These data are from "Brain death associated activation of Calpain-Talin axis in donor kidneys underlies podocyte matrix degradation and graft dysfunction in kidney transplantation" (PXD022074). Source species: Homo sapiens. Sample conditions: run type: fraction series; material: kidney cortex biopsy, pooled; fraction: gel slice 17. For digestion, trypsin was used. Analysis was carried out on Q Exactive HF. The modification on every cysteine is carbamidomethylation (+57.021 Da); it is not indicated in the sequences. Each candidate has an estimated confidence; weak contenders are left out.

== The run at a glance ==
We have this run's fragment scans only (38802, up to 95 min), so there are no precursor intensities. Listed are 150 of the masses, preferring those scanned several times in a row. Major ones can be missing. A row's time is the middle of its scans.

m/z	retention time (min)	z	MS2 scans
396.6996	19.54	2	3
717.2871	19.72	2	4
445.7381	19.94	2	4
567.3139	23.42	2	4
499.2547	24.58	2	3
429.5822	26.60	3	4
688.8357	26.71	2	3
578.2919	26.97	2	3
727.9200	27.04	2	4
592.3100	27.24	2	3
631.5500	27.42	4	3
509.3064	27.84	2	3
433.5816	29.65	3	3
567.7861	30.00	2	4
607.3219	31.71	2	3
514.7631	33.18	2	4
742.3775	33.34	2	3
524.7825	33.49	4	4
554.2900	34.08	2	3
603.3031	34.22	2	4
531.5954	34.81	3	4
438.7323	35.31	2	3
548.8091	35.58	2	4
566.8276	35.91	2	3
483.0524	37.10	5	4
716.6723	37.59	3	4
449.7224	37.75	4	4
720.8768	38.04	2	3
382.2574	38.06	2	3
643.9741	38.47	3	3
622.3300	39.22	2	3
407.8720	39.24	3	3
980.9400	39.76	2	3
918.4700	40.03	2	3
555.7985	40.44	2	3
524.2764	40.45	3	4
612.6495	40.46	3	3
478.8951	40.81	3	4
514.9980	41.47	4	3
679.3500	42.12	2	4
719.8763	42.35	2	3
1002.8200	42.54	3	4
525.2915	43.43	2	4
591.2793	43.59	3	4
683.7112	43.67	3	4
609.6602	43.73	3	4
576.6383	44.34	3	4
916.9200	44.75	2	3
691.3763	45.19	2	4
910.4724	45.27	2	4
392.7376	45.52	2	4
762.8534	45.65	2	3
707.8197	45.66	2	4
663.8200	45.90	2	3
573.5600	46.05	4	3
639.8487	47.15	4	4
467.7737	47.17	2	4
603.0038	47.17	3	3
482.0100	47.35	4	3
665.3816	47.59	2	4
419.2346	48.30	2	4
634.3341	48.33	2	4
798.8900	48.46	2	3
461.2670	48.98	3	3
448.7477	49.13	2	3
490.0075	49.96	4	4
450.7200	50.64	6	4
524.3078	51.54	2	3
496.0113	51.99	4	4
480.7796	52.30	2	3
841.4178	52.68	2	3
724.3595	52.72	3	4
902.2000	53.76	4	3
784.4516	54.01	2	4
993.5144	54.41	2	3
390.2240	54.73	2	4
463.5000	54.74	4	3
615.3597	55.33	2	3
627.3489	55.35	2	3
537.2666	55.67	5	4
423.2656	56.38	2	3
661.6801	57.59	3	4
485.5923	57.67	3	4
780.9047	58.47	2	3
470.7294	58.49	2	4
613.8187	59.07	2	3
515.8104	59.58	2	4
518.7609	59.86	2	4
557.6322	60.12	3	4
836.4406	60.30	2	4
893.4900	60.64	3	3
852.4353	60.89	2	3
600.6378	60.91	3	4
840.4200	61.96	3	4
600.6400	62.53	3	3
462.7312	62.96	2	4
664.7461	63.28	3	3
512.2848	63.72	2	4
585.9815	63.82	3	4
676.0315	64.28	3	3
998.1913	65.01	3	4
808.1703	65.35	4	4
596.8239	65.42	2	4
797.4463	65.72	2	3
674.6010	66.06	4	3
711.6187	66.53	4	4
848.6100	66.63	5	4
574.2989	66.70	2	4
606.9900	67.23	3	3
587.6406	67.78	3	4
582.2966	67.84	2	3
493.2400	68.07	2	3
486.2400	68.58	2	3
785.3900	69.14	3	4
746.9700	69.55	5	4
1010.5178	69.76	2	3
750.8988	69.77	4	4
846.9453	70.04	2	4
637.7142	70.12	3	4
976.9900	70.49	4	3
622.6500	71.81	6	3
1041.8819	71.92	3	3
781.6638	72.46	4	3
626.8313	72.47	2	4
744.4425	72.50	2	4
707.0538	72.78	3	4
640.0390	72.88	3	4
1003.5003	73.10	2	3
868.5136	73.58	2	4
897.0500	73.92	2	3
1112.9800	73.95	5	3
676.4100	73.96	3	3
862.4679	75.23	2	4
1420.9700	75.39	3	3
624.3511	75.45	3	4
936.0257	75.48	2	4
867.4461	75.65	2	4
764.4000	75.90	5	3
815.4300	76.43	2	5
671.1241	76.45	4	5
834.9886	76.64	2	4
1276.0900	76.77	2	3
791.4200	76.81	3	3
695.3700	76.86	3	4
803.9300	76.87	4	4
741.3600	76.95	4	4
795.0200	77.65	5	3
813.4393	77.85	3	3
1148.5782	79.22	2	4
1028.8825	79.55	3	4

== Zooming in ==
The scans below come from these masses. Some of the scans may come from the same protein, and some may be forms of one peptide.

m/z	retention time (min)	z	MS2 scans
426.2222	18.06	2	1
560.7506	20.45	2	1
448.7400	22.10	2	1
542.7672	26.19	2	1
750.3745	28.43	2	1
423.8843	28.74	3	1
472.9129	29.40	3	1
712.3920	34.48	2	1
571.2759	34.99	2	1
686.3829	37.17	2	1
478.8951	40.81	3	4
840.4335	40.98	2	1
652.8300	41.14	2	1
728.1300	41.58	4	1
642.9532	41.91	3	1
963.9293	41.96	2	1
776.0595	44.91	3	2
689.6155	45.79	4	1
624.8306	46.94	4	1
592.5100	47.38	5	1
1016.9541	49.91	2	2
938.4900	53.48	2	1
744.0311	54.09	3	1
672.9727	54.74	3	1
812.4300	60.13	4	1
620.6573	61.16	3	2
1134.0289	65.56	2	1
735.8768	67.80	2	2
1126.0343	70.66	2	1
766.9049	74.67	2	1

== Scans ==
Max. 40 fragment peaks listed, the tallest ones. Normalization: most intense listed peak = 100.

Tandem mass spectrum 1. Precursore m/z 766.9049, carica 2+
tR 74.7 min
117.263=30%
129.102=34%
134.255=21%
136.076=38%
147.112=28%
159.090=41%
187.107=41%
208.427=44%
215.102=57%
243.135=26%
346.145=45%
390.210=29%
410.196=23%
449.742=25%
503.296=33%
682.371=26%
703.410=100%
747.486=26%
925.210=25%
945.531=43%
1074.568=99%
Peptide: DVMLEELSLLTNR
How sure: 0.99
Matched peaks: a2 = 187.11, b2 = 215.10, internal LE = 243.14, b3 = 346.15, y3 = 390.21, y4 = 503.30, y6 = 703.41, y8 = 945.53, y9 = 1074.57

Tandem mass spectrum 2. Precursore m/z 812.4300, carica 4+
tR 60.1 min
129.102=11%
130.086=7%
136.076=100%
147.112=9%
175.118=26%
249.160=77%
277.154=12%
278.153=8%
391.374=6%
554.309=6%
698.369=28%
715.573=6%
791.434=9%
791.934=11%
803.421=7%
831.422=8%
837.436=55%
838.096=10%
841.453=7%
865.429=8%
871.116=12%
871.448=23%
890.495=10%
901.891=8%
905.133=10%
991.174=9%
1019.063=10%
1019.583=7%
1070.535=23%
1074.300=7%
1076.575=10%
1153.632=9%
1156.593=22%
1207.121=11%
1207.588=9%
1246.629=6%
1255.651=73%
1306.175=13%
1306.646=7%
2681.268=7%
Peptide: YLGSLTTPTCDEKVVWTVFREPIQLHR isolated at M+1
How sure: 0.90
Matched peaks: imm(Y) = 136.08, y1 = 175.12, a2 = 249.16, b2 = 277.15, y12(2+) = 791.43, y12(2+) 13C = 791.93, y20(3+) = 837.44, y21(3+) = 871.12, y21(3+) 13C = 871.45, y14(2+) = 890.50, y16(2+) = 1019.06, y17(2+) = 1076.58, y18(2+) = 1156.59, y19(2+) = 1207.12, y20-H2O(2+) = 1246.63, y20(2+) = 1255.65, y21(2+) = 1306.18

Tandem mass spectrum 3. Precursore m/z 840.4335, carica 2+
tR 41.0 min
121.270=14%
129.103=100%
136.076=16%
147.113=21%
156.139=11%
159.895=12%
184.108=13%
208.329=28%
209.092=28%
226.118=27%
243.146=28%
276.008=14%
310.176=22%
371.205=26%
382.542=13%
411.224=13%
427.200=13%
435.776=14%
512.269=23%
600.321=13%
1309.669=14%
Peptide: NKQDLDINNITTYK
How sure: 0.90
Matched peaks: y1-H2O = 129.10, imm(Y) = 136.08, y1 = 147.11, b2-NH3 = 226.12, b2 = 243.15, y2 = 310.18, b3 = 371.21, y3 = 411.22, y4 = 512.27, y11 = 1309.67

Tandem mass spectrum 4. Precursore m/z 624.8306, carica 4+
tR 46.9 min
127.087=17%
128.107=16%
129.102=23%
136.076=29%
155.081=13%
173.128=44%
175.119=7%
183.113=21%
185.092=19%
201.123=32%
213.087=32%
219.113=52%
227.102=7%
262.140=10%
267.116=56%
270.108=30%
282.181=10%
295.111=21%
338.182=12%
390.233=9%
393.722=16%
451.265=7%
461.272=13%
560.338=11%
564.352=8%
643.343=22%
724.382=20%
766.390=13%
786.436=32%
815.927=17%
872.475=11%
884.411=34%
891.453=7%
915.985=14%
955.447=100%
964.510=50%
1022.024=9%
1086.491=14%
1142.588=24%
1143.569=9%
Peptide: VTVGPDPSLVYRPDVDPEVAKDK
How sure: 0.99
Matched peaks: internal GP-CO = 127.09, y1-H2O = 129.10, imm(Y) = 136.08, internal GP = 155.08, a2 = 173.13, b2-H2O = 183.11, internal PS = 185.09, b2 = 201.12, internal PD = 213.09, internal PE = 227.10, y2 = 262.14, internal GPD = 270.11, b3-H2O = 282.18, y3 = 390.23, y7(2+) = 393.72, y4 = 461.27, y5 = 560.34, y17(3+) = 643.34, y13(2+) = 766.39, y7 = 786.44, y14(2+) = 815.93, y15(2+) = 872.48, y16(2+) = 915.99, y17(2+) = 964.51, y18(2+) = 1022.02

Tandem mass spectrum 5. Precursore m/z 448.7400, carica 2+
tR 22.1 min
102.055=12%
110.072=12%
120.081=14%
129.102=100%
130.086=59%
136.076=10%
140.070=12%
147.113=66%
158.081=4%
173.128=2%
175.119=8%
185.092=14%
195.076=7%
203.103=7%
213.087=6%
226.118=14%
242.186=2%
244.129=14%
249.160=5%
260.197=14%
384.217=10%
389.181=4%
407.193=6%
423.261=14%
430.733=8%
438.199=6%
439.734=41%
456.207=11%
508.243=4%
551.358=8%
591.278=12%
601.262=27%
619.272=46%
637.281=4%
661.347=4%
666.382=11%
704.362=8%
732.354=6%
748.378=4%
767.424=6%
Peptide: ETDKYIK
How sure: 0.99
Matched peaks: a1 = 102.06, y1-H2O = 129.10, y1-NH3 = 130.09, imm(Y) = 136.08, y1 = 147.11, a2 = 203.10, b2-H2O = 213.09, y2-H2O = 242.19, internal DK = 244.13, y2 = 260.20, y6(2+) = 384.22, internal DKY = 407.19, y3 = 423.26, parent-H2O(2+) = 439.73, b4-H2O = 456.21, internal TDKY = 508.24, y4 = 551.36, b5-H2O = 619.27, b5 = 637.28, y5 = 666.38, b6-H2O = 732.35, y6 = 767.42

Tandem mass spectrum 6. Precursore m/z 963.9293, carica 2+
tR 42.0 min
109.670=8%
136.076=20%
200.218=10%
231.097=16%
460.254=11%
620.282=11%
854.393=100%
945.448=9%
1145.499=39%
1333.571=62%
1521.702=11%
Peptide: YSTELGMYQPHCGLDR
How sure: 0.90
Matched peaks: imm(Y) = 136.08, internal TE = 231.10, y4 = 460.25, y5 = 620.28, y7 = 854.39, y9 = 1145.50, y11 = 1333.57

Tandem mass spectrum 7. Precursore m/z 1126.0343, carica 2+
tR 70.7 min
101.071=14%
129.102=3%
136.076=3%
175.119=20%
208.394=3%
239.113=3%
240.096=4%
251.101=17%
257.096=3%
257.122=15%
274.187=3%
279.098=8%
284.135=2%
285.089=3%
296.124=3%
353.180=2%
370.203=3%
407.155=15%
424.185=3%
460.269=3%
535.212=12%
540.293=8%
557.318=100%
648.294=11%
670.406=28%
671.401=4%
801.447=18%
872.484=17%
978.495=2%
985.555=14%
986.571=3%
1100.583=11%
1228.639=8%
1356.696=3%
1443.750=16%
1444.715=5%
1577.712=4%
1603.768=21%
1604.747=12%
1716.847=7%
Peptide: DYQQLCSQQDLAMLPWVR
How sure: 0.99
Matched peaks: imm(Q) = 101.07, imm(Y) = 136.08, y1 = 175.12, a2 = 251.10, internal QQ = 257.12, y2 = 274.19, b2 = 279.10, b3 = 407.16, y3 = 460.27, b4 = 535.21, y4-NH3 = 540.29, y4 = 557.32, b5 = 648.29, y5 = 670.41, y6 = 801.45, y7 = 872.48, y16-NH3(2+) = 978.50, y8 = 985.56, y9 = 1100.58, y10 = 1228.64, y11 = 1356.70, y12 = 1443.75, y13 = 1603.77, y14 = 1716.85

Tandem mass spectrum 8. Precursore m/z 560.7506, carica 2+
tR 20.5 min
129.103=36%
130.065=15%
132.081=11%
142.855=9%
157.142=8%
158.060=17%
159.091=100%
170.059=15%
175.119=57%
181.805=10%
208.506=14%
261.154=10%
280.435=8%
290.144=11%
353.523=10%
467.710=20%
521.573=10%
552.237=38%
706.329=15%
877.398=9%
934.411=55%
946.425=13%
Peptide: WGGNCQKDR
How sure: 0.99
Matched peaks: imm(W) = 159.09, y1 = 175.12, y2 = 290.14, y8(2+) = 467.71, parent-NH3(2+) = 552.24, y5 = 706.33, y7 = 877.40, y8 = 934.41

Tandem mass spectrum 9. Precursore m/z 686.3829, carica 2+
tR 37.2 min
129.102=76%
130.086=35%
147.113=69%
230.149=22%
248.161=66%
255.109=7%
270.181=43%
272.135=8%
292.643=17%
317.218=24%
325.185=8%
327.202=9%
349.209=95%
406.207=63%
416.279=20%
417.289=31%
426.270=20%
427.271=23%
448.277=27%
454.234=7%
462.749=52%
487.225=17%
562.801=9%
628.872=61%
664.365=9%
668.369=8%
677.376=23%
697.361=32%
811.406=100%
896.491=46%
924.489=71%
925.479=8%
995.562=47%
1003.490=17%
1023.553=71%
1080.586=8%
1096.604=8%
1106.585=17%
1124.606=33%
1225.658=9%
Peptide: DRQSPINIVTTK
How sure: 0.99
Matched peaks: y1-H2O = 129.10, y1-NH3 = 130.09, y1 = 147.11, y2-H2O = 230.15, y2 = 248.16, b2-NH3 = 255.11, b2 = 272.14, internal PIN = 325.19, internal NIV = 327.20, y3 = 349.21, b7(2+) = 406.21, y4 = 448.28, b8-NH3(2+) = 454.23, b8(2+) = 462.75, b4 = 487.23, b10(2+) = 562.80, y11(2+) = 628.87, parent-H2O(2+) = 677.38, b6 = 697.36, b7 = 811.41, a8 = 896.49, b8 = 924.49, a9 = 995.56, b9 = 1023.55, a10 = 1096.60, b10 = 1124.61, b11 = 1225.66

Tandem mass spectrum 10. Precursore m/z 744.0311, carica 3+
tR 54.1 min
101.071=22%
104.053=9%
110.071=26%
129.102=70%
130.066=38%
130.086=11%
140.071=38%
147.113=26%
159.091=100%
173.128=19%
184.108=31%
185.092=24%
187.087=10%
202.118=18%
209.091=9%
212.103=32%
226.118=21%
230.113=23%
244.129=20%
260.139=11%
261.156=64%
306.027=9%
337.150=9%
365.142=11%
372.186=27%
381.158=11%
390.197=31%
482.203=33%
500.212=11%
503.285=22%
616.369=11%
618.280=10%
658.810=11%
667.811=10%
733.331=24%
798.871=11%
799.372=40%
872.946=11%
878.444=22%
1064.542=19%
Peptide: QTWTVQNNGHSVMMLLENK
How sure: 0.90
Matched peaks: a1 = 101.07, imm(M) = 104.05, imm(H) = 110.07, y1-H2O = 129.10, y1-NH3 = 130.09, y1 = 147.11, imm(W) = 159.09, y3-NH3(2+) = 187.09, a2 = 202.12, b2-H2O = 212.10, b2 = 230.11, y2-NH3 = 244.13, y2 = 261.16, y3-H2O = 372.19, y3 = 390.20, b4-NH3 = 500.21, y4 = 503.29, y5 = 616.37, b11-H2O(2+) = 618.28, b12-H2O(2+) = 667.81, b13-H2O(2+) = 733.33, y14-NH3(2+) = 799.37, y7 = 878.44, y9 = 1064.54

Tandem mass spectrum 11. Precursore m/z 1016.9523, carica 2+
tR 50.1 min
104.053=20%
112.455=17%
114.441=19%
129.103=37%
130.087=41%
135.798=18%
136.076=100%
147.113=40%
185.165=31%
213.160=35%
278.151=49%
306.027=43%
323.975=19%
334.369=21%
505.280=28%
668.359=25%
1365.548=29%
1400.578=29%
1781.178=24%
Peptide: VLM[Oxidation]SWGHDEYMYQVMK
How sure: 0.85
Matched peaks: imm(M) = 104.05, y1-H2O = 129.10, y1-NH3 = 130.09, imm(Y) = 136.08, y1 = 147.11, a2 = 185.17, b2 = 213.16, y2 = 278.15, y4 = 505.28, b11 = 1365.55, y11 = 1400.58

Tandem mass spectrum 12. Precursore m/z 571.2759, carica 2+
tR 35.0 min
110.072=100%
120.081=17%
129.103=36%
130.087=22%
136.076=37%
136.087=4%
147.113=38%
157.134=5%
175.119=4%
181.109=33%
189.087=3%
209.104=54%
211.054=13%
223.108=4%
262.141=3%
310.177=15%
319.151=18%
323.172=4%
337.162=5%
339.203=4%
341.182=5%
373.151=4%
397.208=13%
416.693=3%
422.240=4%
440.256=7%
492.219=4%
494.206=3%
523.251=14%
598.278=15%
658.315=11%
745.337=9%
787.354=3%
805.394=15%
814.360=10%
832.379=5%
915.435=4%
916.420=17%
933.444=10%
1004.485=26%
Peptide: HAQFGGFSYK
How sure: 0.99
Matched peaks: imm(H) = 110.07, imm(F) = 120.08, y1-H2O = 129.10, y1-NH3 = 130.09, imm(Y) = 136.08, y1 = 147.11, a2 = 181.11, b2 = 209.10, y2 = 310.18, b3-H2O = 319.15, b3 = 337.16, y3 = 397.21, b8(2+) = 416.69, b5-H2O = 523.25, b6 = 598.28, y6 = 658.32, b7 = 745.34, y7 = 805.39, b8-H2O = 814.36, b8 = 832.38, y8-H2O = 915.44, y8-NH3 = 916.42, y8 = 933.44, y9 = 1004.49

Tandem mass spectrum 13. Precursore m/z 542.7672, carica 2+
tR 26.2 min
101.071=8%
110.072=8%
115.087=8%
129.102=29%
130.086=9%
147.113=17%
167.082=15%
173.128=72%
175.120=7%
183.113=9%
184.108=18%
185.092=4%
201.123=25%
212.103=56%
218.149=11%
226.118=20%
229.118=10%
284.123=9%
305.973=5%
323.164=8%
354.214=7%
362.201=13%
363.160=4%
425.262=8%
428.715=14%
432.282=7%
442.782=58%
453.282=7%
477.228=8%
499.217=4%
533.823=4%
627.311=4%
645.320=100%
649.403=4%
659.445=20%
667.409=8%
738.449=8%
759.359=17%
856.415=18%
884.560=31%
Peptide: IDPNPADSQK
How sure: 0.99
Matched peaks: imm(Q) = 101.07, y1-H2O = 129.10, y1-NH3 = 130.09, y1 = 147.11, a2 = 201.12, b2 = 229.12, internal PAD = 284.12, y6(2+) = 323.16, y3 = 362.20, y8(2+) = 428.72, y4 = 477.23, internal PADSQ = 499.22, y6-H2O = 627.31, y6 = 645.32, y7 = 759.36, y8 = 856.42

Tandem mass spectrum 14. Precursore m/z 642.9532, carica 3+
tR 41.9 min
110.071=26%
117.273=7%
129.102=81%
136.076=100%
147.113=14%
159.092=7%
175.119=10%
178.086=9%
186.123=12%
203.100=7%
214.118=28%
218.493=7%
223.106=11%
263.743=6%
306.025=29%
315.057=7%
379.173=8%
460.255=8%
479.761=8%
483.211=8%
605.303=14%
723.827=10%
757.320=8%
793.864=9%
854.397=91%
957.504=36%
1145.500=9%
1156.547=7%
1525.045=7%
The same neutral mass as scan 6, in a different charge state and at about the same time. The peaks in common include that scan's y4, y7 and y9.
Peptide: YSTELGMYQPHCGLDR
How sure: 0.90
Matched peaks: imm(H) = 110.07, imm(Y) = 136.08, y1 = 175.12, a2 = 223.11, y6(2+) = 379.17, y4 = 460.26, y8-NH3(2+) = 483.21, y12(2+) = 723.83, y7 = 854.40, y9 = 1145.50

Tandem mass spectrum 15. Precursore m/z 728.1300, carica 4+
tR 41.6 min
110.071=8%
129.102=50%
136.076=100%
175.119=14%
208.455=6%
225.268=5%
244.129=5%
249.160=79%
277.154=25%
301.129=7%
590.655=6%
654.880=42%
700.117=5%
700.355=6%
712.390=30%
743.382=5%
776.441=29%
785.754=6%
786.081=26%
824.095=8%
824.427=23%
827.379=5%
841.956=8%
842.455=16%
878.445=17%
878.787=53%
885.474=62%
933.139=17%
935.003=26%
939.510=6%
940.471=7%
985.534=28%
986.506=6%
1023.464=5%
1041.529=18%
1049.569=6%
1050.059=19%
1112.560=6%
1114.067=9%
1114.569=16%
Peptide: LYYDKEQTVSMKDNVRPLQQLGQR
How sure: 0.99
Matched peaks: imm(Y) = 136.08, y1 = 175.12, internal DK = 244.13, a2 = 249.16, b2 = 277.15, y15(3+) = 590.66, y11(2+) = 654.88, y12(2+) = 712.39, y13(2+) = 776.44, y20(3+) = 785.75, y21(3+) = 824.10, y21(3+) 13C = 824.43, y14(2+) = 841.96, y22(3+) = 878.45, y15(2+) = 885.47, y16(2+) = 935.00, y17(2+) = 985.53, b8-H2O = 1023.46, y18(2+) = 1049.57, y19(2+) = 1114.07, y19(2+) 13C = 1114.57

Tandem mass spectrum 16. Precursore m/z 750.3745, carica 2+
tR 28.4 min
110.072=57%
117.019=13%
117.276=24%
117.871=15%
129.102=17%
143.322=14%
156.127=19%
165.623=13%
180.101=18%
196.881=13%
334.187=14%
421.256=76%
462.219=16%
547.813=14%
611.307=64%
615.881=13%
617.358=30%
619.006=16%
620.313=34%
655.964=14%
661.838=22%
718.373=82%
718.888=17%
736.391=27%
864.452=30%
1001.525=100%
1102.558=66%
Peptide: LM[Oxidation]HTHQTVDFVR
How sure: 0.99
Matched peaks: imm(H) = 110.07, b3-CH4SO = 334.19, y3 = 421.26, y10-H2O(2+) = 611.31, y10(2+) = 620.31, parent-CH4SO(2+) = 718.37, y6 = 736.39, y7 = 864.45, y8 = 1001.53, y9 = 1102.56

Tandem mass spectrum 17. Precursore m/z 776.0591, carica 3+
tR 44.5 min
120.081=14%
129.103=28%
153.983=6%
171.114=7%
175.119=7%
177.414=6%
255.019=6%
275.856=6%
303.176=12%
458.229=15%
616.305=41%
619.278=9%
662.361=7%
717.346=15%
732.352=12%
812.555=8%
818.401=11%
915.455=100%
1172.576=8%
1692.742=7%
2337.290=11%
Peptide: ETDKYIKEFGSLPTTPSEQR
How sure: 0.90
Matched peaks: imm(F) = 120.08, y1 = 175.12, y2 = 303.18, y8(2+) = 458.23, y5 = 616.31, b5-H2O = 619.28, y6 = 717.35, b6-H2O = 732.35, y7 = 818.40, y8 = 915.46, y11 = 1172.58

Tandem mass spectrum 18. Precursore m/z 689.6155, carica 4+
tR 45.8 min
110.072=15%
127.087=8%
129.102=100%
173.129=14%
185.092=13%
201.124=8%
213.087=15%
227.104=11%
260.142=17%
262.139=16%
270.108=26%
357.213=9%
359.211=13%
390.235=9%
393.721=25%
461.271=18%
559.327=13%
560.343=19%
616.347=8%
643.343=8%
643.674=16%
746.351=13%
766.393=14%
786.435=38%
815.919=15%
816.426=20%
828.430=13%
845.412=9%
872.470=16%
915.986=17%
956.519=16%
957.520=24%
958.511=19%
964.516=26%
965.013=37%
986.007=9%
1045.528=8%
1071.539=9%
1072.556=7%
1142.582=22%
Compared with scan 4, the neutral mass is about 259.14 Da heavier. Shared peaks include scan 4's y7, y7(2+), y13(2+), y14(2+), y15(2+), y16(2+), y17(2+) and y17(3+).
Peptide: MKVTVGPDPSLVYRPDVDPEVAKDK
How sure: 0.99
Matched peaks: y1-H2O = 129.10, internal VT-CO = 173.13, internal PS = 185.09, internal VT = 201.12, internal PD = 213.09, internal PE = 227.10, b2 = 260.14, y2 = 262.14, internal GPD = 270.11, internal VTVG = 357.21, b3 = 359.21, y3 = 390.24, y7(2+) = 393.72, y4 = 461.27, b5 = 559.33, y5 = 560.34, b6 = 616.35, y17(3+) = 643.34, y17(3+) 13C = 643.67, y13(2+) = 766.39, y7 = 786.44, y14(2+) = 815.92, y14(2+) 13C = 816.43, b8 = 828.43, y15(2+) = 872.47, y16(2+) = 915.99, y17(2+) = 964.52, y17(2+) 13C = 965.01

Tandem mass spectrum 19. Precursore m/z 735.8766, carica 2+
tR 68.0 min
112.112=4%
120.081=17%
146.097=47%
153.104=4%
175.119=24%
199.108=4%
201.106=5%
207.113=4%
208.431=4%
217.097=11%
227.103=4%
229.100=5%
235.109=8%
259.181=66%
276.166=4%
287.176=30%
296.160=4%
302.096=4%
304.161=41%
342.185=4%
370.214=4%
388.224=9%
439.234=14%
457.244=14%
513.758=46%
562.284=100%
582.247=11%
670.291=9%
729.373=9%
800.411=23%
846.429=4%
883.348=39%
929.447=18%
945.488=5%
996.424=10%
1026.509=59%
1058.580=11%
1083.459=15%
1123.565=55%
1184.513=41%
Peptide: FSLPPEAFYMIR
How sure: 0.99
Matched peaks: imm(F) = 120.08, y1 = 175.12, internal PE-CO = 199.11, a2 = 207.11, b2-H2O = 217.10, internal PE = 227.10, b2 = 235.11, y8(2+) = 513.76, y9(2+) = 562.28, y5 = 729.37, y6 = 800.41, y7 = 929.45, y8 = 1026.51, y9 = 1123.57

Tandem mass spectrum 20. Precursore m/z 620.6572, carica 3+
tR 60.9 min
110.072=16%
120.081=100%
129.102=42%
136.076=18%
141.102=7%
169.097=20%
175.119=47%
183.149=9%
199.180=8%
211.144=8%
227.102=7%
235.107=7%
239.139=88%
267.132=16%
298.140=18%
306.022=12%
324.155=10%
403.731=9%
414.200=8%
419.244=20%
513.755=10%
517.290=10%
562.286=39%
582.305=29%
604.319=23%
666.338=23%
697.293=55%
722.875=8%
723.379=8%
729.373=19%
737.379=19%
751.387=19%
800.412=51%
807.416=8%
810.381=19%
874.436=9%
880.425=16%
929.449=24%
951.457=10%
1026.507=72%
Relative to scan 19, this peptide measures about 389.21 Da heavier. Recurring here: that scan's y1, y5, y6, y7, y8, y8(2+) and y9(2+).
Peptide: FNKFSLPPEAFYMIR
How sure: 0.99
Matched peaks: imm(F) = 120.08, imm(Y) = 136.08, y1 = 175.12, internal LP-CO = 183.15, internal LP = 211.14, internal PE = 227.10, internal FS = 235.11, internal PEA = 298.14, internal PPE = 324.16, y3 = 419.24, y8(2+) = 513.76, y9(2+) = 562.29, y4 = 582.31, y5 = 729.37, y6 = 800.41, y7 = 929.45, y8 = 1026.51

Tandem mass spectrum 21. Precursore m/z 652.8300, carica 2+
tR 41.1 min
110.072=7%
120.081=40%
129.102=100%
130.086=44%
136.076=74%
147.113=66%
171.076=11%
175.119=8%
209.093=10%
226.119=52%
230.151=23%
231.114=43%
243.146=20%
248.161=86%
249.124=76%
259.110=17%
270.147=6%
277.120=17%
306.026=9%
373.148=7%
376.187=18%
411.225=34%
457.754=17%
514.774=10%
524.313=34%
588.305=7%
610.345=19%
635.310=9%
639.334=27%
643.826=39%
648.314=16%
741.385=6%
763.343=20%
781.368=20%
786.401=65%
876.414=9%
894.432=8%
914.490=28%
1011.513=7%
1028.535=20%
Peptide: EFNKFDLYTK
How sure: 0.99
Matched peaks: imm(F) = 120.08, y1-H2O = 129.10, y1-NH3 = 130.09, imm(Y) = 136.08, y1 = 147.11, y2-H2O = 230.15, internal NK = 243.15, y2 = 248.16, a2 = 249.12, b2-H2O = 259.11, b2 = 277.12, b3-H2O = 373.15, internal FDL = 376.19, y3 = 411.23, y7(2+) = 457.75, y8(2+) = 514.77, y4 = 524.31, y9(2+) = 588.31, y5 = 639.33, parent-H2O(2+) = 643.83, b5-H2O = 648.31, b6-H2O = 763.34, y6 = 786.40, b7-H2O = 876.41, b7 = 894.43, y7 = 914.49, y8-NH3 = 1011.51, y8 = 1028.54

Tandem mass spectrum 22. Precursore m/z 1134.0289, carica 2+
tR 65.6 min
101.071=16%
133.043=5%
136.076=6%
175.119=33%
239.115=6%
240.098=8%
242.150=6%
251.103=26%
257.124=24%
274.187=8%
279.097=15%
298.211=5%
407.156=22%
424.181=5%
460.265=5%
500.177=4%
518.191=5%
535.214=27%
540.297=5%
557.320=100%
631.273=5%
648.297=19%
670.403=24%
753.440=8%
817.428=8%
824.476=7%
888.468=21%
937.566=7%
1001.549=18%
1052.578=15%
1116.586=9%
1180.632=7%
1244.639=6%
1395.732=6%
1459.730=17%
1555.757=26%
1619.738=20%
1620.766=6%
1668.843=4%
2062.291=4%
Compared with scan 7, the neutral mass is about 15.99 Da heavier. Shared peaks include that scan's b3, b4, b5, y1, y2, y3, y4 and y5. Shifted by that mass: scan 7's y6 to 817.43, y7 to 888.47, y8 to 1001.55, y9 to 1116.59, y10 to 1244.64.
Peptide: DYQQLCSQQDLAM[Oxidation]LPWVR
How sure: 0.99
Matched peaks: imm(Q) = 101.07, imm(C(cam)) = 133.04, imm(Y) = 136.08, y1 = 175.12, internal QL = 242.15, a2 = 251.10, internal QQ = 257.12, y2 = 274.19, b2 = 279.10, b3 = 407.16, y3 = 460.27, b4-NH3 = 518.19, b4 = 535.21, y4-NH3 = 540.30, y4 = 557.32, b5-NH3 = 631.27, b5 = 648.30, y5 = 670.40, y6-CH4SO = 753.44, y6 = 817.43, y7-CH4SO = 824.48, y7 = 888.47, y8-CH4SO = 937.57, y8 = 1001.55, y9 = 1116.59, y10 = 1244.64, y12-CH4SO = 1395.73, y12 = 1459.73, y13-CH4SO = 1555.76, y14-CH4SO = 1668.84

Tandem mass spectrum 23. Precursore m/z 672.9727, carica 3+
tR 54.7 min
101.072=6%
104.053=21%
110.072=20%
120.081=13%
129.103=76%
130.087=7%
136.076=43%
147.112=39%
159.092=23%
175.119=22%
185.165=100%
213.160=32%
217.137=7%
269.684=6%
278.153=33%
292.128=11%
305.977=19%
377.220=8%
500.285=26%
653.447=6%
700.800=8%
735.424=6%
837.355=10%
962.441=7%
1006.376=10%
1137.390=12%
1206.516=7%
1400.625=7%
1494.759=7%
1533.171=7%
Compared with scan 11, this peptide measures about 15.99 Da lighter. Shared peaks include that scan's b2, y1 and y2.
Peptide: VLMSWGHDEYMYQVMK
How sure: 0.99
Matched peaks: imm(Q) = 101.07, imm(M) = 104.05, imm(H) = 110.07, y1-H2O = 129.10, y1-NH3 = 130.09, imm(Y) = 136.08, y1 = 147.11, imm(W) = 159.09, a2 = 185.17, b2 = 213.16, y2 = 278.15, internal YQ = 292.13, y3 = 377.22, y11(2+) = 700.80, y13(2+) = 837.36, y7 = 962.44, y9 = 1206.52

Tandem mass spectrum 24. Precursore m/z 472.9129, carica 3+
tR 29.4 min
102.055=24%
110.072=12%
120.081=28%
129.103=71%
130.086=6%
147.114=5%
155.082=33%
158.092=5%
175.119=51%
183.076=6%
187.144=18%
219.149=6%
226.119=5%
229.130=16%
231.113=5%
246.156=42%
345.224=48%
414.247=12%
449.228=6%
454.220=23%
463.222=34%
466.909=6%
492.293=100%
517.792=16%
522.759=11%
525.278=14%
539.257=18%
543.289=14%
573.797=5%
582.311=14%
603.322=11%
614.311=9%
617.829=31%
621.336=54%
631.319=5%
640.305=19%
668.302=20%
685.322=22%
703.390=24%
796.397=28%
Peptide: [Gln->pyro-Glu]-QAAEREKEFVAR
How sure: 0.99
Matched peaks: imm(E) = 102.06, imm(F) = 120.08, a2 = 155.08, y1-NH3 = 158.09, y1 = 175.12, b2 = 183.08, a3 = 226.12, y2-NH3 = 229.13, y2 = 246.16, y3 = 345.22, internal REK = 414.25, b8-H2O(2+) = 454.22, b8(2+) = 463.22, parent-H2O(3+) = 466.91, y4 = 492.29, y8(2+) = 517.79, b5 = 539.26, internal EREK = 543.29, y9-NH3(2+) = 573.80, y9(2+) = 582.31, y5-H2O = 603.32, y10(2+) = 617.83, y5 = 621.34, a6 = 640.31, b6 = 668.30, b7 = 796.40

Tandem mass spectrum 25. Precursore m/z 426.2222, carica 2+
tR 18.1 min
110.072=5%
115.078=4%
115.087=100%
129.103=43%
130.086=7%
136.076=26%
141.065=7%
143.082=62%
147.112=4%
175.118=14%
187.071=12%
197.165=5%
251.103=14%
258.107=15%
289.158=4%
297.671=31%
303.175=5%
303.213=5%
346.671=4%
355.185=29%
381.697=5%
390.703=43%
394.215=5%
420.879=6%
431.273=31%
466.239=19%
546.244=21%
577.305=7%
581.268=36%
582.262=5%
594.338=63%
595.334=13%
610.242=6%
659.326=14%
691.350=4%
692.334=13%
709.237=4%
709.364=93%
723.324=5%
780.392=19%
Peptide: AADYQRK
How sure: 0.99
Matched peaks: a2 = 115.09, y1-H2O = 129.10, y1-NH3 = 130.09, imm(Y) = 136.08, b2 = 143.08, y1 = 147.11, internal AD = 187.07, b3 = 258.11, y4-NH3(2+) = 289.16, y4(2+) = 297.67, y2 = 303.21, y5-NH3(2+) = 346.67, y5(2+) = 355.19, y6-H2O(2+) = 381.70, y6(2+) = 390.70, y3 = 431.27, y4-NH3 = 577.31, y4 = 594.34, y5-H2O = 691.35, y5-NH3 = 692.33, y5 = 709.36, y6 = 780.39

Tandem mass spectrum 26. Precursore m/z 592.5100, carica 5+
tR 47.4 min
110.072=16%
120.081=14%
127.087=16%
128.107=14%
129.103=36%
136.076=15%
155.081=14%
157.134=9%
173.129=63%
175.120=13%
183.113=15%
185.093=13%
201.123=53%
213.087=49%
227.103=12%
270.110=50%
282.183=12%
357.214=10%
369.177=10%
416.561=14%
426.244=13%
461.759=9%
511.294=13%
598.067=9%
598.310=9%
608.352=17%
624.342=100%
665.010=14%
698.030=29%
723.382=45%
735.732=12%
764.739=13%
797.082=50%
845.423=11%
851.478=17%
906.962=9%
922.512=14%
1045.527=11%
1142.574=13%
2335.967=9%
Peptide: VTVGPDPSLVYRPDVDPEVAKDKASFR isolated at M+1
How sure: 0.99
Matched peaks: imm(F) = 120.08, internal GP-CO = 127.09, imm(Y) = 136.08, internal GP = 155.08, a2 = 173.13, y1 = 175.12, b2-H2O = 183.11, internal PS = 185.09, b2 = 201.12, internal PD = 213.09, internal PE = 227.10, internal GPD = 270.11, b3-H2O = 282.18, b4 = 357.21, internal VGPD = 369.18, y11(3+) = 416.56, y7(2+) = 426.24, y8(2+) = 461.76, y9(2+) = 511.29, y5 = 608.35, y11(2+) = 624.34, y17(3+) = 665.01, y18(3+) = 698.03, y6 = 723.38, y19(3+) = 735.73, y20(3+) = 764.74, y21(3+) = 797.08, y7 = 851.48, y16-NH3(2+) = 906.96, y8 = 922.51, b20-NH3(2+) = 1045.53

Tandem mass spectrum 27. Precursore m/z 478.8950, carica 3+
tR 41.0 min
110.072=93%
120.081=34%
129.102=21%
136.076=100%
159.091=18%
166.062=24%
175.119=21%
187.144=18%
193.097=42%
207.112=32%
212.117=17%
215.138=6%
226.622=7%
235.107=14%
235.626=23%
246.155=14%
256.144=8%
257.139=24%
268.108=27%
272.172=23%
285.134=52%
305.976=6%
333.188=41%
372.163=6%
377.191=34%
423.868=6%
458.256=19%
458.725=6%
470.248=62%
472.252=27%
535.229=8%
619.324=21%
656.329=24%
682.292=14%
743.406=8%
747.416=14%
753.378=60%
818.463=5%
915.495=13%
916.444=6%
Peptide: FHSFYPWHTGR
How sure: 0.99
Matched peaks: imm(H) = 110.07, imm(F) = 120.08, imm(Y) = 136.08, imm(W) = 159.09, y1 = 175.12, internal SF-CO = 207.11, y4-H2O(2+) = 226.62, internal SF = 235.11, y4(2+) = 235.63, a2 = 257.14, b2 = 285.13, y3 = 333.19, b3 = 372.16, y6(2+) = 377.19, y7(2+) = 458.73, y4 = 470.25, internal HSFY = 535.23, y5 = 656.33, b5 = 682.29, y6 = 753.38, y7 = 916.44

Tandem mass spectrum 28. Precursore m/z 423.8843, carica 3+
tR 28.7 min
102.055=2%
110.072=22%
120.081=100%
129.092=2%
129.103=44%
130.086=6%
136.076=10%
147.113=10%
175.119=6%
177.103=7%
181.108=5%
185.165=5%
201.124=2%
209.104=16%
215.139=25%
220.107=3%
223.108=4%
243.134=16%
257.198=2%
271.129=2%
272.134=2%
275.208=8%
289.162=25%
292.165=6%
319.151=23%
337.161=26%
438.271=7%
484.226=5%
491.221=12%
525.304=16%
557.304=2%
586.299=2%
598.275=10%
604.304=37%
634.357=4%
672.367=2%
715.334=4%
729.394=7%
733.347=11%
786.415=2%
Compared with scan 12, this peptide measures about 128.09 Da heavier. Recurring here: scan 12's b2, b3, b6 and y1. Shifted by that mass: that scan's y2 to 438.27 (y3 here), y3 to 525.30 (y4 here), y6 to 786.42 (y7 here).
Peptide: HAQFGGFSYKK
How sure: 0.99
Matched peaks: imm(H) = 110.07, imm(F) = 120.08, y1-H2O = 129.10, y1-NH3 = 130.09, imm(Y) = 136.08, y1 = 147.11, a2 = 181.11, b2 = 209.10, y2-H2O = 257.20, b5(2+) = 271.13, y2 = 275.21, internal YK = 292.17, b3-H2O = 319.15, b3 = 337.16, y3 = 438.27, b4 = 484.23, y4 = 525.30, b6 = 598.28, y5 = 672.37, y6 = 729.39, y7 = 786.42

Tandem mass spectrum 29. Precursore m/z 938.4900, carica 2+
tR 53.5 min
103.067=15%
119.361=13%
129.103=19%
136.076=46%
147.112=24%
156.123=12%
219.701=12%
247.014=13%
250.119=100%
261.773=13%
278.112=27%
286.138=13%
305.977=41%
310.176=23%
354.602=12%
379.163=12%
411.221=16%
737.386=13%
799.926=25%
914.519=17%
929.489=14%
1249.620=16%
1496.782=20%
Peptide: NYTSGPLLDRVFTTYK isolated at M+1
How sure: 0.90
Matched peaks: y1-H2O = 129.10, imm(Y) = 136.08, y1 = 147.11, a2 = 250.12, b2 = 278.11, y2 = 310.18, b3 = 379.16, y3 = 411.22, y7 = 914.52, parent-NH3(2+) = 929.49, y13 = 1496.78

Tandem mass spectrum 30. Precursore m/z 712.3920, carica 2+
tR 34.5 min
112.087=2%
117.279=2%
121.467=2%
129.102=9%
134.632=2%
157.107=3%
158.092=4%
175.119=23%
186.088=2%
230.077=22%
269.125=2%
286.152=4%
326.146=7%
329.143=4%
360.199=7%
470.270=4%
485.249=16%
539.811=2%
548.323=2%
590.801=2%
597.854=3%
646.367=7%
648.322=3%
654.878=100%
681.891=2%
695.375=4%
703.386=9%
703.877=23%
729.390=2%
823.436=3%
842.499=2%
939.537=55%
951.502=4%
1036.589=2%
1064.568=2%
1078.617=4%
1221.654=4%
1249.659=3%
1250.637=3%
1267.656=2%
Peptide: DNVRPLQQLGQR
How sure: 0.99
Matched peaks: imm(R-NH3) = 112.09, y1-H2O = 157.11, y1-NH3 = 158.09, y1 = 175.12, internal GQ = 186.09, b2 = 230.08, y2-NH3 = 286.15, b3 = 329.14, y3 = 360.20, y8(2+) = 470.27, b4 = 485.25, y9-NH3(2+) = 539.81, y9(2+) = 548.32, y10(2+) = 597.85, y11-NH3(2+) = 646.37, y11(2+) = 654.88, b6 = 695.38, parent-H2O(2+) = 703.39, parent-NH3(2+) = 703.88, y6 = 729.39, b7 = 823.44, y7 = 842.50, y8 = 939.54, b8 = 951.50, a9 = 1036.59, b9 = 1064.57, y9-NH3 = 1078.62, b11 = 1249.66

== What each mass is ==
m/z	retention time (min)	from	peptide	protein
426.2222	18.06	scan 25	AADYQRK	STX7
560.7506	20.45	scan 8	WGGNCQKDR	CA4
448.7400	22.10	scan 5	ETDKYIK	STX7
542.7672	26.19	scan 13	IDPNPADSQK	TIPRL
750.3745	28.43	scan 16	LM[Oxidation]HTHQTVDFVR	MIOX
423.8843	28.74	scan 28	HAQFGGFSYKK	MIOX
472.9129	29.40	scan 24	[Gln->pyro-Glu]-QAAEREKEFVAR	STX7
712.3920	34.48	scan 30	DNVRPLQQLGQR	CA4
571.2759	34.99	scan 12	HAQFGGFSYK	MIOX
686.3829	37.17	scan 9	DRQSPINIVTTK	CA4
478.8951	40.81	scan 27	FHSFYPWHTGR	MIOX
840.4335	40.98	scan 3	NKQDLDINNITTYK	CALB1
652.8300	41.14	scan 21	EFNKFDLYTK	MIOX
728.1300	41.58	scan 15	LYYDKEQTVSMKDNVRPLQQLGQR	CA4
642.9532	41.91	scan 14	YSTELGMYQPHCGLDR	MIOX
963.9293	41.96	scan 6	YSTELGMYQPHCGLDR	MIOX
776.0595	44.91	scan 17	ETDKYIKEFGSLPTTPSEQR	STX7
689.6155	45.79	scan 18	MKVTVGPDPSLVYRPDVDPEVAKDK	MIOX
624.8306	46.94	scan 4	VTVGPDPSLVYRPDVDPEVAKDK	MIOX
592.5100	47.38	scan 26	VTVGPDPSLVYRPDVDPEVAKDKASFR isolated at M+1	MIOX
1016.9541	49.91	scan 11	VLM[Oxidation]SWGHDEYMYQVMK	MIOX
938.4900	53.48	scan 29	NYTSGPLLDRVFTTYK isolated at M+1	MIOX
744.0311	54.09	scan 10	QTWTVQNNGHSVMMLLENK	CA4
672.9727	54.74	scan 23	VLMSWGHDEYMYQVMK	MIOX
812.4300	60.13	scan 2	YLGSLTTPTCDEKVVWTVFREPIQLHR isolated at M+1	CA4
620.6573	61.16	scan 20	FNKFSLPPEAFYMIR	MIOX
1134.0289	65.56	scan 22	DYQQLCSQQDLAM[Oxidation]LPWVR	MIOX
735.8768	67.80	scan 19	FSLPPEAFYMIR	MIOX
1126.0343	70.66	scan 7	DYQQLCSQQDLAMLPWVR	MIOX
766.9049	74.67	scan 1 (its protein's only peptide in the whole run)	DVMLEELSLLTNR	MYOZ1 (rests on one peptide)

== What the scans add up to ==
- Scans 2, 8, 9, 10, 15 and 30: 6 peptides of Carbonic anhydrase 4 (CA4, P22748). These scans cover residues 42-60, 79-97, 220-246 and 256-279 of its 312 residues.
- Scans 4, 6, 7, 11, 12, 14, 16, 18, 19, 20, 21, 22, 23, 26, 27, 28 and 29: 14 peptides of Inositol oxygenase (MIOX, Q9UGB7). These scans cover residues 1-57, 60-70 and 172-257 of its 285 residues.
- Scans 5, 17, 24 and 25: 4 peptides of Syntaxin-7 (STX7, O15400). These scans cover residues 65-84, 110-121 and 227-233 of its 261 residues.